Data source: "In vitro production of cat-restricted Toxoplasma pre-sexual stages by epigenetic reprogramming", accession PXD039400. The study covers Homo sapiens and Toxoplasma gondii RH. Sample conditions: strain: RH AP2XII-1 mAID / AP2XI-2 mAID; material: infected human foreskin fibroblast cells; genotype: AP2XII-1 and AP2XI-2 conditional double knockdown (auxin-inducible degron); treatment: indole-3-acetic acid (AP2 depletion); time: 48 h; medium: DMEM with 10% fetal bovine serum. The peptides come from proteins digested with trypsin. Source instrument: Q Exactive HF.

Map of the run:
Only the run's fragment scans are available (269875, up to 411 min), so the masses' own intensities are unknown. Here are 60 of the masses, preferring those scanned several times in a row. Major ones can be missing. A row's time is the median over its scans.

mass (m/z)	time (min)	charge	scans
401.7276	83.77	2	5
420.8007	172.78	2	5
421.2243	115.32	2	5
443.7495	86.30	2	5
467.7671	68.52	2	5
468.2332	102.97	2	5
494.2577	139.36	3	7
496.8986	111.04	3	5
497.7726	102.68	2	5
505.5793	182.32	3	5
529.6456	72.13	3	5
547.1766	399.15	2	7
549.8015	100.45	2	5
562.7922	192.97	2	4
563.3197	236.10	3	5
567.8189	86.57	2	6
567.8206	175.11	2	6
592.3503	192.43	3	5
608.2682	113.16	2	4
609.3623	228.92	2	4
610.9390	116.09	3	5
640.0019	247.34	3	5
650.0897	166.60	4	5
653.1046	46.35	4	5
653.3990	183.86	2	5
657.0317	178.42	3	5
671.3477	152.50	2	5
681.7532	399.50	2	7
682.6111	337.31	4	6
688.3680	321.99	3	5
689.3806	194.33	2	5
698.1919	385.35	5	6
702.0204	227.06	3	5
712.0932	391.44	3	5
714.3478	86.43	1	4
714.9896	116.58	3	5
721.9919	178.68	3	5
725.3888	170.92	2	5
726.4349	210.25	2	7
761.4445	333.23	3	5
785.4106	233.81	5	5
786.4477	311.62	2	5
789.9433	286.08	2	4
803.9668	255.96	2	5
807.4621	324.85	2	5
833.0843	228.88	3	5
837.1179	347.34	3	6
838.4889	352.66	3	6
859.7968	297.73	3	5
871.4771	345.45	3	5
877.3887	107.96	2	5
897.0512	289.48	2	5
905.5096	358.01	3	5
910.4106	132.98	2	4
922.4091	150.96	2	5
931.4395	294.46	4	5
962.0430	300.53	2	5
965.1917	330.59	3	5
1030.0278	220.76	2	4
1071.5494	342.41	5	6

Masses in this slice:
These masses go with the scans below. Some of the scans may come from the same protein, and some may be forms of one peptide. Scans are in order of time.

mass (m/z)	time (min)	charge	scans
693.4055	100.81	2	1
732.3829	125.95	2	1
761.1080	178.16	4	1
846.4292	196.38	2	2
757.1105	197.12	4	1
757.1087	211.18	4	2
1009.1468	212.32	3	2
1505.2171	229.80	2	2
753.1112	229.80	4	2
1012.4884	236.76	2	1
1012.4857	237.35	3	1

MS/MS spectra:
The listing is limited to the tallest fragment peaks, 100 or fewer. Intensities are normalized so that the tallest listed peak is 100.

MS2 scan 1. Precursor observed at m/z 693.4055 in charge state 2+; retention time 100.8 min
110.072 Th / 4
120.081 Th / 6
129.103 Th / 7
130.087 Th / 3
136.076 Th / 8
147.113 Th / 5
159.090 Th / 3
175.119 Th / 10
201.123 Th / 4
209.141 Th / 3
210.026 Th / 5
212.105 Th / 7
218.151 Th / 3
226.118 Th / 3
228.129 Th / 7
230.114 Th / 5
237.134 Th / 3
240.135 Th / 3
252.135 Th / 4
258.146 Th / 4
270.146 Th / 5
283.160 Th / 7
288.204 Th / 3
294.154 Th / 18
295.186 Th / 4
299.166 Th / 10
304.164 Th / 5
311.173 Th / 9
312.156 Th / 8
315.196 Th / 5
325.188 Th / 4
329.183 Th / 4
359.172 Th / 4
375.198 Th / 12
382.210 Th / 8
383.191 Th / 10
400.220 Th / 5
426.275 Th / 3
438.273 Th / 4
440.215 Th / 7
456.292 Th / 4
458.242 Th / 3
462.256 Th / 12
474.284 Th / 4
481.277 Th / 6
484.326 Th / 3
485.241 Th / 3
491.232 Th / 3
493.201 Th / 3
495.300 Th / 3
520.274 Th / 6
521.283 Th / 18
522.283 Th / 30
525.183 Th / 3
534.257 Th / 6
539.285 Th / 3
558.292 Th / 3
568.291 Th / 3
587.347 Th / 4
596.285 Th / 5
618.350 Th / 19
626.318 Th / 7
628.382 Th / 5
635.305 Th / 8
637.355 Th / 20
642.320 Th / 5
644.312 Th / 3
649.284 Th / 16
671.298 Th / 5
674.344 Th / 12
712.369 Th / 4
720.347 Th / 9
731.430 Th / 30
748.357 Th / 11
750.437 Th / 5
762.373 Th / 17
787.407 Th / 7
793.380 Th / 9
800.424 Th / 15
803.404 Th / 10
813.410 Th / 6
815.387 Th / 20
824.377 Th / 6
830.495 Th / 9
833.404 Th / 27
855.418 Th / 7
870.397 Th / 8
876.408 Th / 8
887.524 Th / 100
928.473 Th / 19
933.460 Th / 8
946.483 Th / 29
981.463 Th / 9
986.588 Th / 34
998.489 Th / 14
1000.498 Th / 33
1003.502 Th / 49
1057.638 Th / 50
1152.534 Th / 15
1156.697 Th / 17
Peak identities: y1-H2O (129.103) | y1-NH3 (130.087) | y1 (147.113) | b2-H2O (212.105) | b2 (230.114) | y2-H2O (258.146) | b3-H2O (311.173) | b3-NH3 (312.156) | b3 (329.183) | b4-H2O (382.210) | b4-NH3 (383.191) | b4 (400.220) | GVIK(+27.99) internal (426.275) | y4 (462.256) | b5-H2O (481.277) | b6-NH3 (539.285) | y5 (618.350) | y6 (731.430) | y7 (830.495) | y8 (887.524) | y9 (986.588) | y10 (1057.638) | y11 (1156.697)
Top candidate: QTVAVGVIK(+27.99)SVEK, probability 0.90
From: Elongation factor 1-alpha (BN1205_013060, A0A0F7US18, Toxoplasma gondii)

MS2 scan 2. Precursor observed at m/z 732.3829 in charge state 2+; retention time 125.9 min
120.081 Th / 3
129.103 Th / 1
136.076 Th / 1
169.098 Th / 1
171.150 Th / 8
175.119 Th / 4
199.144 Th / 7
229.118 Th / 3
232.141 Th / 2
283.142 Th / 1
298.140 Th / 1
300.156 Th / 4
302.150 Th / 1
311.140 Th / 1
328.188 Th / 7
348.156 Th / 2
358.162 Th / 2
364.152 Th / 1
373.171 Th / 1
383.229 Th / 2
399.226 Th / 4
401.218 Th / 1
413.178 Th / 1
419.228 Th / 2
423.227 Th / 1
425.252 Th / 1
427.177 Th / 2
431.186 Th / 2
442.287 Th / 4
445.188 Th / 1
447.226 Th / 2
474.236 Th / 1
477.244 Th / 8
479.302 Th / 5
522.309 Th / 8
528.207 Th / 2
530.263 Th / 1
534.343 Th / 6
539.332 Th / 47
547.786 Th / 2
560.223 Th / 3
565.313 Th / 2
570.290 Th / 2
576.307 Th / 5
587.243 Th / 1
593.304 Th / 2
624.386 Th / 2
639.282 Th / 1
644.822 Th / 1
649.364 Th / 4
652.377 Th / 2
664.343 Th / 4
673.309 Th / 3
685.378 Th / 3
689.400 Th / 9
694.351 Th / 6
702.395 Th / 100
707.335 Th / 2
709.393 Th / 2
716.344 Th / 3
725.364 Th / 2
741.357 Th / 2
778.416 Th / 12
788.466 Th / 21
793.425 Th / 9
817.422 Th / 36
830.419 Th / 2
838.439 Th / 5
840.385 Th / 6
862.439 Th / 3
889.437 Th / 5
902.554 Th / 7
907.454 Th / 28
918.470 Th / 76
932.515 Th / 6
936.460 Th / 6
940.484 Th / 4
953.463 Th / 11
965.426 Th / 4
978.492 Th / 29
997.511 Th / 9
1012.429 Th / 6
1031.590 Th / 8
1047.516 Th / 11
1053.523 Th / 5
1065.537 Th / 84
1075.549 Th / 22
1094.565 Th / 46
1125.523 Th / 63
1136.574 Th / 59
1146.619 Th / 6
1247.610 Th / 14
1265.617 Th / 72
Peak identities: immonium F (120.081) | immonium Y (136.076) | a2 (171.150) | y1 (175.119) | b2 (199.144) | VE internal (229.118) | y2 (232.141) | VEA internal (300.156) | b3 (328.188) | EAF internal (348.156) | FTD internal (364.152) | b4 (399.226) | y4-NH3 (425.252) | VEAF internal (447.226) | y5-NH3 (522.309) | y5 (539.332) | y6 (702.395) | y7 (817.422) | y8 (918.470) | y9 (1065.537) | y10 (1136.574) | y11-H2O (1247.610) | y11 (1265.617)
Top candidate: VVEAFTDYPPLGR, probability 0.99
From: Elongation factor 1-alpha (BN1205_013060, A0A0F7US18, Toxoplasma gondii)

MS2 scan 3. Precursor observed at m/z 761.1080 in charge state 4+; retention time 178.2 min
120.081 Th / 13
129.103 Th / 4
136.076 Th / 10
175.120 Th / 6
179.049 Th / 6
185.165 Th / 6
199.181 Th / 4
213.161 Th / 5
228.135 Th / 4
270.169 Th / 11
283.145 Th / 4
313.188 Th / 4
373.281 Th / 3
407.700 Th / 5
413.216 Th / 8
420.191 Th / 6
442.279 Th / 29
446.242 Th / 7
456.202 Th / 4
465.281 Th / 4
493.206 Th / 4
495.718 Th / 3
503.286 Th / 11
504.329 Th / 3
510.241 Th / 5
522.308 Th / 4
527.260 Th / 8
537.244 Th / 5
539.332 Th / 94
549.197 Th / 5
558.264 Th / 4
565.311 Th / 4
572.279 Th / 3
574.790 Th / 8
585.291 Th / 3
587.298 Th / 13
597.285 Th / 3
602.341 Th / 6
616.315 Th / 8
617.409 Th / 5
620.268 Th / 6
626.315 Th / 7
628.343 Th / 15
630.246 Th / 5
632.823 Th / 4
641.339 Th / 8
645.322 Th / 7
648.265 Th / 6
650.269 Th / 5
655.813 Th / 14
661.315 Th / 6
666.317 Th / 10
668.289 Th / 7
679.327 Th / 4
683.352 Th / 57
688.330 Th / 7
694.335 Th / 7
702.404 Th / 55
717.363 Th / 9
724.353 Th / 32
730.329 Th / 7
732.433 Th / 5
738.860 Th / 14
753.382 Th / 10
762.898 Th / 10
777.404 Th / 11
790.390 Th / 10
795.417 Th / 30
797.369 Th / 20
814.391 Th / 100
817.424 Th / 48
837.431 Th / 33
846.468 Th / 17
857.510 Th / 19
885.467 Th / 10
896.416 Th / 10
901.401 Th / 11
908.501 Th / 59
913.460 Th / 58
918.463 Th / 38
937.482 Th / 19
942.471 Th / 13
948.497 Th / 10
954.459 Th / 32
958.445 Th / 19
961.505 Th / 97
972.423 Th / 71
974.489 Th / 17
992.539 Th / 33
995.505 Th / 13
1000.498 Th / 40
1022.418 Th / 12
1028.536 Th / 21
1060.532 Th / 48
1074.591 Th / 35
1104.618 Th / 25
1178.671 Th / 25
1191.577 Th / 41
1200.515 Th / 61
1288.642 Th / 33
Peak identities: immonium F (120.081) | immonium Y (136.076) | y1 (175.120) | y5²⁺ (270.169) | y4 (442.279) | y5-NH3 (522.308) | y5 (539.332) | b6 (549.197) | a7 (620.268) | b7 (648.265) | y6 (702.404) | y7 (817.424) | y8 (918.463)
Top candidate: SGDAAM(+15.99)VNMEPSKPM(+15.99)VVEAFTDYPPLGR, probability 0.45 / SGDAAM(+15.99)VNM(+15.99)EPSKPMVVEAFTDYPPLGR, probability 0.45
From: Elongation factor 1-alpha (BN1205_013060, A0A0F7US18, Toxoplasma gondii)

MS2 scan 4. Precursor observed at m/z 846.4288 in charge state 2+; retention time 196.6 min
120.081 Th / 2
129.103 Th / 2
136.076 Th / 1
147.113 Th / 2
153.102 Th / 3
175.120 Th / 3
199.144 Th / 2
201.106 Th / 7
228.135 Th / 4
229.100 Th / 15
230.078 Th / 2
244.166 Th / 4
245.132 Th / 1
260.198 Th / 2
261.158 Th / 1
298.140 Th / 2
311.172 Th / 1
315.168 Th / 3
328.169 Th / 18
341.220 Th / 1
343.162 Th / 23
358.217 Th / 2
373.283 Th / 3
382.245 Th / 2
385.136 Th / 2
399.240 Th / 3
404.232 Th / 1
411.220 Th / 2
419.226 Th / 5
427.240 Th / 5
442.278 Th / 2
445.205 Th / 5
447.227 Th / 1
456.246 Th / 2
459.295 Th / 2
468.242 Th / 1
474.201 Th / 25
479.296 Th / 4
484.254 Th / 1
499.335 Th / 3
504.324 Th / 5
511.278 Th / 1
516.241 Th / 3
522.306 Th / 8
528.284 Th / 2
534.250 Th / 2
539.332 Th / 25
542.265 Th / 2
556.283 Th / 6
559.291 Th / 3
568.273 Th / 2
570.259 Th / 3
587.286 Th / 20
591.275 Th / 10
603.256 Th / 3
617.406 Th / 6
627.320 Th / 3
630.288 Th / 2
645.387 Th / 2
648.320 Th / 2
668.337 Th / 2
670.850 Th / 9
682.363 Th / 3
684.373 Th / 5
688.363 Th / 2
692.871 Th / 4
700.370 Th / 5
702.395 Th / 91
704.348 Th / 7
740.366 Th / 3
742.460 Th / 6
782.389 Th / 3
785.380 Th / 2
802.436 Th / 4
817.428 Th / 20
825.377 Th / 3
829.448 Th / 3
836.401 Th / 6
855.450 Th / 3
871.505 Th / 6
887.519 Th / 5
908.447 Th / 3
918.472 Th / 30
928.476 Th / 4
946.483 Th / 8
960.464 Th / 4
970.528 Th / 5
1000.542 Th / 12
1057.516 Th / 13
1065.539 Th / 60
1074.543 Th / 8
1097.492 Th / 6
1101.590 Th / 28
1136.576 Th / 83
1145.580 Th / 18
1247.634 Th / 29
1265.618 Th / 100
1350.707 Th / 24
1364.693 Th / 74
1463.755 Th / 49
Relative to scan 2, the neutral mass is about 228.09 Da heavier. The peaks in common include that scan's y1, y5, y6, y7, y8, y9, y10 and y11. Shifted by that mass: scan 2's b2 to 427.240 (b4 here), b3 to 556.283 (b5 here), b4 to 627.320 (b6 here).
Peak identities: immonium F (120.081) | immonium Y (136.076) | y1 (175.120) | VV internal (199.144) | a2 (201.106) | b2 (229.100) | b3 (328.169) | b4 (427.240) | y4 (442.278) | VEAF internal (447.227) | y5-NH3 (522.306) | a5 (528.284) | y5 (539.332) | b5 (556.283) | b6 (627.320) | y6 (702.395) | y7 (817.428) | y8 (918.472) | y9 (1065.539) | y10 (1136.576) | y11 (1265.618) | y12 (1364.693) | y13 (1463.755)
Top candidate: PMVVEAFTDYPPLGR, probability 0.99
From: Elongation factor 1-alpha (BN1205_013060, A0A0F7US18, Toxoplasma gondii)

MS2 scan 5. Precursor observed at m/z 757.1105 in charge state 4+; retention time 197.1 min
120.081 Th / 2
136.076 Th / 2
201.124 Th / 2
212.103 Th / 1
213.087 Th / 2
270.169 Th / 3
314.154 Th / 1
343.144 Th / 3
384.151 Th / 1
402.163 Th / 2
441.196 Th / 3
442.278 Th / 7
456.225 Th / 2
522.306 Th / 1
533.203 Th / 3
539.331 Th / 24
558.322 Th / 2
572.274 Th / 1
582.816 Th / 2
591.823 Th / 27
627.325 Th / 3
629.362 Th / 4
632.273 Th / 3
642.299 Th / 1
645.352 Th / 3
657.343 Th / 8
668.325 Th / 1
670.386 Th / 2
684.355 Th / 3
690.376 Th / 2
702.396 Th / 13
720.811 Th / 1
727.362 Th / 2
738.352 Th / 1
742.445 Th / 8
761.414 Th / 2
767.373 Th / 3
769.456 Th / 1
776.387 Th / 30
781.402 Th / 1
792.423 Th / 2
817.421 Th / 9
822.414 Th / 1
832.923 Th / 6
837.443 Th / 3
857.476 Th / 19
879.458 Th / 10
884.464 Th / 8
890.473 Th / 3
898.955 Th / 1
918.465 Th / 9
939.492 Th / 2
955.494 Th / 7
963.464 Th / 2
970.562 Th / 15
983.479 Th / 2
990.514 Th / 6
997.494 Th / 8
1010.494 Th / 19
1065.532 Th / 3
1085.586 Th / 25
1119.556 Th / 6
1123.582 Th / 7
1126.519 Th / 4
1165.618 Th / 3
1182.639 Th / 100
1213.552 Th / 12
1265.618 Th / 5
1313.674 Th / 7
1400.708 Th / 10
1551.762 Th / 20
Relative to scan 4, this peptide measures about 1333.57 Da heavier. Shared peaks include that scan's y4, y5, y6, y7, y8, y9 and y11.
Peak identities: immonium F (120.081) | immonium Y (136.076) | y5²⁺ (270.169) | b5-H2O (384.151) | b5 (402.163) | y4 (442.278) | y5-NH3 (522.306) | b6 (533.203) | y5 (539.331) | b7 (632.273) | y6 (702.396) | y7 (817.421) | y8 (918.465) | y9 (1065.532) | y10-NH3 (1119.556) | y11 (1265.618)
Top candidate: SGDAAMVNM(+15.99)EPSKPMVVEAFTDYPPLGR, probability 0.50 / SGDAAMVNMEPSKPM(+15.99)VVEAFTDYPPLGR, probability 0.40
From: Elongation factor 1-alpha (BN1205_013060, A0A0F7US18, Toxoplasma gondii)
Probable second peptide in the scan: AGDFLMSFSPNSIK [z=2] - y5 (558.322) | y7 (792.423) | y8 (879.458) | y9 (1010.494) | y10 (1123.582)

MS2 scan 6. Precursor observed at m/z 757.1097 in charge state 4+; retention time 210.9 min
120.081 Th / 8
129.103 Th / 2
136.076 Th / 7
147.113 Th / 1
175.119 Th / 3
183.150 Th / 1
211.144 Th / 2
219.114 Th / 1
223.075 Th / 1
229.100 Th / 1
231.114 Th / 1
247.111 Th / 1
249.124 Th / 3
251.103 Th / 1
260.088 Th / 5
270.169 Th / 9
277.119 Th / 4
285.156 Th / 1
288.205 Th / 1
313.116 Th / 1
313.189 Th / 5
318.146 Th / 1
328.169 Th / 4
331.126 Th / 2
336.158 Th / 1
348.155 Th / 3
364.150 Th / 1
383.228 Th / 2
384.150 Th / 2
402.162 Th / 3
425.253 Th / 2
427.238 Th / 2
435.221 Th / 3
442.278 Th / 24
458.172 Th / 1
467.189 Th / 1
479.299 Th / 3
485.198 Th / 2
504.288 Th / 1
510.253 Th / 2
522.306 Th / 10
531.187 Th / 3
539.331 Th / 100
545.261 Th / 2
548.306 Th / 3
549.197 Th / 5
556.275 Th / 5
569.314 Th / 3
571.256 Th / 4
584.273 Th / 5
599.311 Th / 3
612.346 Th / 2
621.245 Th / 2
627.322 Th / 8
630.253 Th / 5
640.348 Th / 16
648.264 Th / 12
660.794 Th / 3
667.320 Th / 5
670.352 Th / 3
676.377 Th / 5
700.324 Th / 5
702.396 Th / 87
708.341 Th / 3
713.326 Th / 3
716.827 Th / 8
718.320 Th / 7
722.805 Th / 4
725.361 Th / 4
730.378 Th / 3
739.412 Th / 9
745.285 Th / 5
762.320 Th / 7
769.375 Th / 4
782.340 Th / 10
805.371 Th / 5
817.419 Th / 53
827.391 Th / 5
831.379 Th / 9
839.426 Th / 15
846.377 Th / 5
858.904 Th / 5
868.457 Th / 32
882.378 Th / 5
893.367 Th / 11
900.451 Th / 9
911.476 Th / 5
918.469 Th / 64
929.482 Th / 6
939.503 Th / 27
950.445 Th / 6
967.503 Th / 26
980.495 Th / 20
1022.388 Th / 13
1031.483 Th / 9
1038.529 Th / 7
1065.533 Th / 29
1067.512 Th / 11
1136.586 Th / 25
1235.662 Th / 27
Compared with scan 4, this peptide measures about 1333.57 Da heavier. Recurring here: that scan's y1, y4, y5, y6, y7, y8, y9 and y10.
Peak identities: immonium F (120.081) | immonium Y (136.076) | y1 (175.119) | PL-CO internal (183.150) | PL internal (211.144) | AF internal (219.114) | PM internal (229.100) | FT-H2O internal (231.114) | M(+15.99)V internal (247.111) | FT internal (249.124) | b3 (260.088) | y5²⁺ (270.169) | b4-H2O (313.116) | PSK internal (313.189) | AM(+15.99)V internal (318.146) | PMV internal (328.169) | b4 (331.126) | EAF internal (348.155) | FTD internal (364.150) | b5-H2O (384.150) | b5 (402.162) | y4-NH3 (425.253) | PMVV internal (427.238) | y4 (442.278) | b6-CH4SO (485.198) | y5-NH3 (522.306) | b6-H2O (531.187) | y5 (539.331) | b6 (549.197) | PMVVEA internal (627.322) | b7-H2O (630.253) | PSKPMV internal (640.348) | b7 (648.264) | y6 (702.396) | b8-NH3 (745.285) | y7 (817.419) | b16²⁺ (831.379) | y8-H2O (900.451) | y8 (918.469) | b10 (1022.388) | y9 (1065.533) | y10 (1136.586)
Top candidate: SGDAAM(+15.99)VNMEPSKPMVVEAFTDYPPLGR, probability 0.99
From: Elongation factor 1-alpha (BN1205_013060, A0A0F7US18, Toxoplasma gondii)

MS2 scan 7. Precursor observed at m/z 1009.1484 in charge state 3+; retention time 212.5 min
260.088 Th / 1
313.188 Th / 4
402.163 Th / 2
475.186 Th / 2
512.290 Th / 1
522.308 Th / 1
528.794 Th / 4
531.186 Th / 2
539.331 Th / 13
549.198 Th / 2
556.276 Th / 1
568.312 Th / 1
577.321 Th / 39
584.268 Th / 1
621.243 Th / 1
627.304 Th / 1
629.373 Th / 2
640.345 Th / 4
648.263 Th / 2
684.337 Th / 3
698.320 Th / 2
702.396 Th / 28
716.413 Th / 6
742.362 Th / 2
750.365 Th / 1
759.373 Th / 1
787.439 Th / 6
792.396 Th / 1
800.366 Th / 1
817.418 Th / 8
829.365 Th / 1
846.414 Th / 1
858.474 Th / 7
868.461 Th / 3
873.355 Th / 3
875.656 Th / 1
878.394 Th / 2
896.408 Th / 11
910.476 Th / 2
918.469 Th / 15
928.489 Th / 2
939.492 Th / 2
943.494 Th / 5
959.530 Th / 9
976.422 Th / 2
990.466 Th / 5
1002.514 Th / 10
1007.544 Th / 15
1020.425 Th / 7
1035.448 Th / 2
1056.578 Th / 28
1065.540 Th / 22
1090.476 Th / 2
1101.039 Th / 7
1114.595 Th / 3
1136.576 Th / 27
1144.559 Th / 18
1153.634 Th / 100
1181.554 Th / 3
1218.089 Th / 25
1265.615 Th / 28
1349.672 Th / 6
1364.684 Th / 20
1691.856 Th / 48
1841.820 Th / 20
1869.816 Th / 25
Same neutral mass as scan 6, in a different charge state, but 2 min later. Shared peaks include scan 6's b6, b7, y5, y6, y7, y8, y9 and y10.
Peak identities: b3 (260.088) | PSK internal (313.188) | b5 (402.163) | y5-NH3 (522.308) | b6-H2O (531.186) | y5 (539.331) | b6 (549.198) | b7-CH4SO (584.268) | PSKPMV internal (640.345) | b7 (648.263) | y6 (702.396) | y7 (817.418) | y16²⁺ (910.476) | y8 (918.469) | y18²⁺ (1002.514) | y9 (1065.540) | y10 (1136.576) | y11 (1265.615) | y12 (1364.684) | y15 (1691.856)
Top candidate: SGDAAM(+15.99)VNMEPSKPMVVEAFTDYPPLGR, probability 0.99
From: Elongation factor 1-alpha (BN1205_013060, A0A0F7US18, Toxoplasma gondii)
Probable second peptide in the scan: LMDDLFSGC(+57.02)ERPADYVPPTAASAVAAAAR [z=3] - b4 (475.186) | y7 (629.373) | y9 (787.439) | y11 (959.530) | y12 (1056.578) | y13 (1153.634) | b16 (1869.816)

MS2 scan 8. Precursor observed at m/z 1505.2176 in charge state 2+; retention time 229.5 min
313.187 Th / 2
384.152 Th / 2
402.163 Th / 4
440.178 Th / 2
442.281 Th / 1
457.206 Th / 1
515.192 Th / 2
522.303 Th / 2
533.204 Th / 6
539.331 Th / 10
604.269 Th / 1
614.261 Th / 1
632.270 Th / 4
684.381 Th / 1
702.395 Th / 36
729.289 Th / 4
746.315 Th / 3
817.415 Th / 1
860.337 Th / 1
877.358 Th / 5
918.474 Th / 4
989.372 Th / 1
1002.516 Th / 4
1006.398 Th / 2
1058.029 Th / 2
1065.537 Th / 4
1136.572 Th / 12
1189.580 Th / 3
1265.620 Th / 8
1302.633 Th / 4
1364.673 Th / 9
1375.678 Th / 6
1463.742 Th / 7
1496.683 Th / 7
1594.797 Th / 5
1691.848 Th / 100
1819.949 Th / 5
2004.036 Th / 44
Compared with scan 6, this peptide measures about 15.99 Da lighter. The peaks in common include scan 6's b5, y4, y5, y6, y7, y8, y9 and y10. Shifted by that mass: that scan's b6 to 533.204, b7 to 632.270, b10 to 1006.398.
Peak identities: PSK internal (313.187) | b5-H2O (384.152) | b5 (402.163) | y4 (442.281) | b6-H2O (515.192) | y5-NH3 (522.303) | b6 (533.204) | y5 (539.331) | b7-H2O (614.261) | b7 (632.270) | y6 (702.395) | b8-NH3 (729.289) | b8 (746.315) | y7 (817.415) | b9-NH3 (860.337) | b9 (877.358) | y8 (918.474) | b10-NH3 (989.372) | y18²⁺ (1002.516) | b10 (1006.398) | y19-H2O²⁺ (1058.029) | y9 (1065.537) | y10 (1136.572) | y21²⁺ (1189.580) | y11 (1265.620) | y12 (1364.673) | y25²⁺ (1375.678) | y13 (1463.742) | precursor-NH3²⁺ (1496.683) | y14 (1594.797) | y15 (1691.848) | y16 (1819.949) | y18 (2004.036)
Top candidate: SGDAAMVNMEPSKPMVVEAFTDYPPLGR, probability 0.99
From: Elongation factor 1-alpha (BN1205_013060, A0A0F7US18, Toxoplasma gondii)

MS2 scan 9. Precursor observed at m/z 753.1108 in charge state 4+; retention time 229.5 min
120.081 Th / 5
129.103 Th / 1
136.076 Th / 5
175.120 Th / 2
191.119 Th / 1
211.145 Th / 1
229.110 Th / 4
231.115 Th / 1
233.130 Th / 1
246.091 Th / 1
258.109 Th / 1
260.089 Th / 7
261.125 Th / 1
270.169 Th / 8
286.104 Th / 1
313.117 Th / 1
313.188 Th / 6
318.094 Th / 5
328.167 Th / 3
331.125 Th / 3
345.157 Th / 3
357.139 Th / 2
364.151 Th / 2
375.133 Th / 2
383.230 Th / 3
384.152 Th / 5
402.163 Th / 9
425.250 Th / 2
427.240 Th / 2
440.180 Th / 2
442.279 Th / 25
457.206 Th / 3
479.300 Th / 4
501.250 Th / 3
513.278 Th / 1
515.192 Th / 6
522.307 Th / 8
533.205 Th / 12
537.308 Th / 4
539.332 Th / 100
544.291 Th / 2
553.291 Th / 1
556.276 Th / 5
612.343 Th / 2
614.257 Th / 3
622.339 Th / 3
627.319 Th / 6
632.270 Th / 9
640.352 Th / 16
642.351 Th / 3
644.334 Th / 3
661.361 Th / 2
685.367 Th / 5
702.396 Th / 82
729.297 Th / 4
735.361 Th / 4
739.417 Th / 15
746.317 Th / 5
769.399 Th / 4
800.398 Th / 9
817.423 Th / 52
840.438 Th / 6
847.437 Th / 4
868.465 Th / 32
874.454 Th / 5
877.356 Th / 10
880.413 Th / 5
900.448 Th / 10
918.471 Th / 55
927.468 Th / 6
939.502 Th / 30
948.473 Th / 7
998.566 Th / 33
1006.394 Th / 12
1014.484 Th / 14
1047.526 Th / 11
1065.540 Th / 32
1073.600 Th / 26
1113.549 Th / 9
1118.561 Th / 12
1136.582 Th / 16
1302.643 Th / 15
The same neutral mass as scan 8, in a different charge state and at about the same time. The peaks in common include that scan's b10, y4, y5, y6, y7, y8, y9 and y10.
Peak identities: immonium F (120.081) | immonium Y (136.076) | y1 (175.120) | PL internal (211.145) | MV internal (231.115) | YP-CO internal (233.130) | NM internal (246.091) | DAA internal (258.109) | b3 (260.089) | YP internal (261.125) | y5²⁺ (270.169) | b4-H2O (313.117) | PSK internal (313.188) | PMV internal (328.167) | b4 (331.125) | MVN internal (345.157) | FTD internal (364.151) | NME internal (375.133) | b5-H2O (384.152) | b5 (402.163) | y4-NH3 (425.250) | PMVV internal (427.240) | y4 (442.279) | b6-H2O (515.192) | y5-NH3 (522.307) | b6 (533.205) | y5 (539.332) | b7-H2O (614.257) | PMVVEA internal (627.319) | b7 (632.270) | PSKPMV internal (640.352) | y6-NH3 (685.367) | y6 (702.396) | b8-NH3 (729.297) | b8 (746.317) | y7-NH3 (800.398) | y7 (817.423) | b9 (877.356) | y8 (918.471) | b10 (1006.394) | y9-H2O (1047.526) | y9 (1065.540) | y10-H2O (1118.561) | y10 (1136.582)
Top candidate: SGDAAMVNMEPSKPMVVEAFTDYPPLGR, probability 0.99
From: Elongation factor 1-alpha (BN1205_013060, A0A0F7US18, Toxoplasma gondii)

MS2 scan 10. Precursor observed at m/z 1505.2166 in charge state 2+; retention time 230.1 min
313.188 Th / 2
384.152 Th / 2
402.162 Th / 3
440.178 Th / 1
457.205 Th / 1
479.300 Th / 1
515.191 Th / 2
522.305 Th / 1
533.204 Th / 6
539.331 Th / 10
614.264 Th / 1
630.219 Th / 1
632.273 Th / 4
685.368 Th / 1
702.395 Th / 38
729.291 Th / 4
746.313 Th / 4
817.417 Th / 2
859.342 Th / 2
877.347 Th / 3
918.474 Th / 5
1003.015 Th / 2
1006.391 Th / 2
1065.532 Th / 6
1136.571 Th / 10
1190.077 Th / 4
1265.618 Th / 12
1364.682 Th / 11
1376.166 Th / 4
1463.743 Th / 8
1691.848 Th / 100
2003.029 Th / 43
The same precursor as scan 8. Recurring here: that scan's y7, y8, y9, y10, y11, y12, y13 and y15.
Peak identities: PSK internal (313.188) | b5-H2O (384.152) | b5 (402.162) | b6-H2O (515.191) | y5-NH3 (522.305) | b6 (533.204) | y5 (539.331) | b7-H2O (614.264) | b7 (632.273) | y6-NH3 (685.368) | y6 (702.395) | b8-NH3 (729.291) | b8 (746.313) | y7 (817.417) | b9-H2O (859.342) | b9 (877.347) | y8 (918.474) | b10 (1006.391) | y9 (1065.532) | y10 (1136.571) | y11 (1265.618) | y12 (1364.682) | y13 (1463.743) | y15 (1691.848)
Top candidate: SGDAAMVNMEPSKPMVVEAFTDYPPLGR, probability 0.99
From: Elongation factor 1-alpha (BN1205_013060, A0A0F7US18, Toxoplasma gondii)

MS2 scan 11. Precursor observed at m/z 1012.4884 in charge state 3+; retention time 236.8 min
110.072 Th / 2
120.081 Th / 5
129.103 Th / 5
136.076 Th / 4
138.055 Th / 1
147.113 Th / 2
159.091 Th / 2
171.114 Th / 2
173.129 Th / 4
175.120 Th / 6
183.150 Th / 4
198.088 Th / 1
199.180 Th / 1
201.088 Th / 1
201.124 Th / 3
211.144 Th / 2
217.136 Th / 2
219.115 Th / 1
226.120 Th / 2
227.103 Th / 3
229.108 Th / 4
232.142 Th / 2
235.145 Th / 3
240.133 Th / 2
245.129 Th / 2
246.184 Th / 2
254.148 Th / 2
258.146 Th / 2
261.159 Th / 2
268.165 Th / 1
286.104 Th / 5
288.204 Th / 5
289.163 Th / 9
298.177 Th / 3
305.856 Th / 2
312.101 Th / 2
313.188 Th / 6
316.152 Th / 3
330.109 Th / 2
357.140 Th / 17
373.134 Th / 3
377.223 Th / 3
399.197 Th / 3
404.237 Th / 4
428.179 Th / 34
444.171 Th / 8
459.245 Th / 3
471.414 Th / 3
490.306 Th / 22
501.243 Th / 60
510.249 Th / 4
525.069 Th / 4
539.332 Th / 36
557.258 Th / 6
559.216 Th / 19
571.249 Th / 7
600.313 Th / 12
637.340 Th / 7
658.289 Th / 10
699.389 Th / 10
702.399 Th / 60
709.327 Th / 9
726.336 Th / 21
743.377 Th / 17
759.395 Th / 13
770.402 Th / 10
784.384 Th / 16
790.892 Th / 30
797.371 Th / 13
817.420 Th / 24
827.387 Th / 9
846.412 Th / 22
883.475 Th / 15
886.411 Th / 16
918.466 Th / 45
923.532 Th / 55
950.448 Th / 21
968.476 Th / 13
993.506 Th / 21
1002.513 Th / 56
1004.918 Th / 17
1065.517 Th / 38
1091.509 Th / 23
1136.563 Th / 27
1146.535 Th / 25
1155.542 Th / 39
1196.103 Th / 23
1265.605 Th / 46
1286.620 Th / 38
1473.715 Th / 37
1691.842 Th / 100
Against scan 8, the neutral mass is about 26.02 Da heavier. The peaks in common include that scan's y6, y7, y8, y9, y10, y11, y15 and y18²⁺. Shifted by that mass: scan 8's b5 to 428.179, b6 to 559.216, b7 to 658.289.
Peak identities: immonium F (120.081) | immonium Y (136.076) | LG internal (171.114) | y1 (175.120) | PL-CO internal (183.150) | EA internal (201.088) | PL internal (211.144) | EP internal (227.103) | y2 (232.142) | PLG internal (268.165) | b3 (286.104) | PSK internal (313.188) | b4 (357.140) | b5 (428.179) | y5 (539.332) | b6 (559.216) | b7 (658.289) | y6 (702.399) | y7 (817.420) | b16-H2O²⁺ (827.387) | y15²⁺ (846.412) | y8 (918.466) | b18²⁺ (950.448) | y18-H2O²⁺ (993.506) | y18²⁺ (1002.513) | y9 (1065.517) | y10 (1136.563) | y11 (1265.605) | y15 (1691.842)
Top candidate: (+26.02)-SGDAAMVNMEPSKPMVVEAFTDYPPLGR, probability 0.85
From: Elongation factor 1-alpha (BN1205_013060, A0A0F7US18, Toxoplasma gondii)

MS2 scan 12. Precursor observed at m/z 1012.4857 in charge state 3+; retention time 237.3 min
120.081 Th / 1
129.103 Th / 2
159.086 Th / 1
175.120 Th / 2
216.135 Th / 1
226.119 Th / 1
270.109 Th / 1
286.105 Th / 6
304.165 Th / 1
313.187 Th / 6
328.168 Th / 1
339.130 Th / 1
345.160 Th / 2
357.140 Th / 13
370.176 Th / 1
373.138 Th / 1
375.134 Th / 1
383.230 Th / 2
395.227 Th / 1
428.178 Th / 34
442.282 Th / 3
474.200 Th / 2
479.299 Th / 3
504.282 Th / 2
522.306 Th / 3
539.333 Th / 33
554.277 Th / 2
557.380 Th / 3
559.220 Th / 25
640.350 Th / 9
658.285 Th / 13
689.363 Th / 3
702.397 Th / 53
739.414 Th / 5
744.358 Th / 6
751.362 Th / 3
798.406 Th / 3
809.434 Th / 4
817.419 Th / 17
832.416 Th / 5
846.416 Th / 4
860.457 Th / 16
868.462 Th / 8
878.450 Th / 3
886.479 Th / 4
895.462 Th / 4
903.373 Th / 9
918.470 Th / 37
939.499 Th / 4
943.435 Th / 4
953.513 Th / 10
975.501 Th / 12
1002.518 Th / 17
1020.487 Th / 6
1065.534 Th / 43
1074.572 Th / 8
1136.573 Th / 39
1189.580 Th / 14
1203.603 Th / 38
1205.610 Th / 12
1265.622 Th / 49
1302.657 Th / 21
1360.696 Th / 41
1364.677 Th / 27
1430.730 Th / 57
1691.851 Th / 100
Same precursor as scan 11. Recurring here: that scan's y7, y8, y9, y10, y11, y15, y15²⁺ and y18²⁺.
Peak identities: immonium F (120.081) | y1 (175.120) | SK internal (216.135) | b3 (286.105) | PSK internal (313.187) | PMV internal (328.168) | b4-H2O (339.130) | MVN internal (345.160) | b4 (357.140) | NME internal (375.134) | b5 (428.178) | y4 (442.282) | VNME internal (474.200) | y5-NH3 (522.306) | y5 (539.333) | b6 (559.220) | PSKPMV internal (640.350) | b7 (658.285) | y6 (702.397) | y7 (817.419) | y15²⁺ (846.416) | b9 (903.373) | y8 (918.470) | y18²⁺ (1002.518) | y9 (1065.534) | y10 (1136.573) | y21²⁺ (1189.580) | y11 (1265.622) | y12 (1364.677) | y15 (1691.851)
Top candidate: (+26.02)-SGDAAMVNMEPSKPMVVEAFTDYPPLGR, probability 0.85
From: Elongation factor 1-alpha (BN1205_013060, A0A0F7US18, Toxoplasma gondii)

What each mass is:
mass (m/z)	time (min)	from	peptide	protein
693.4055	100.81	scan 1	QTVAVGVIK(+27.99)SVEK	Elongation factor 1-alpha (A0A0F7US18)
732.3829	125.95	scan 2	VVEAFTDYPPLGR	Elongation factor 1-alpha (A0A0F7US18)
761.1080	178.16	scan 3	SGDAAM(+15.99)VNMEPSKPM(+15.99)VVEAFTDYPPLGR (site uncertain)	Elongation factor 1-alpha (A0A0F7US18)
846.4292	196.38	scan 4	PMVVEAFTDYPPLGR	Elongation factor 1-alpha (A0A0F7US18)
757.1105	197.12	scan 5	SGDAAMVNM(+15.99)EPSKPMVVEAFTDYPPLGR (site uncertain)	Elongation factor 1-alpha (A0A0F7US18)
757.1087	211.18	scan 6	SGDAAM(+15.99)VNMEPSKPMVVEAFTDYPPLGR	Elongation factor 1-alpha (A0A0F7US18)
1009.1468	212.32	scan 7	SGDAAM(+15.99)VNMEPSKPMVVEAFTDYPPLGR	Elongation factor 1-alpha (A0A0F7US18)
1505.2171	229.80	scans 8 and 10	SGDAAMVNMEPSKPMVVEAFTDYPPLGR	Elongation factor 1-alpha (A0A0F7US18)
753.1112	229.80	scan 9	SGDAAMVNMEPSKPMVVEAFTDYPPLGR	Elongation factor 1-alpha (A0A0F7US18)
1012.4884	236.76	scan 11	(+26.02)-SGDAAMVNMEPSKPMVVEAFTDYPPLGR	Elongation factor 1-alpha (A0A0F7US18)
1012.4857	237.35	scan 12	(+26.02)-SGDAAMVNMEPSKPMVVEAFTDYPPLGR	Elongation factor 1-alpha (A0A0F7US18)

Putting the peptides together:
- Scans 1, 2, 3, 4, 5, 6, 7, 8, 9, 10, 11 and 12: 4 peptides of Elongation factor 1-alpha (BN1205_013060, A0A0F7US18, Toxoplasma gondii). These scans cover residues 382-409 and 417-429 of its 448 residues.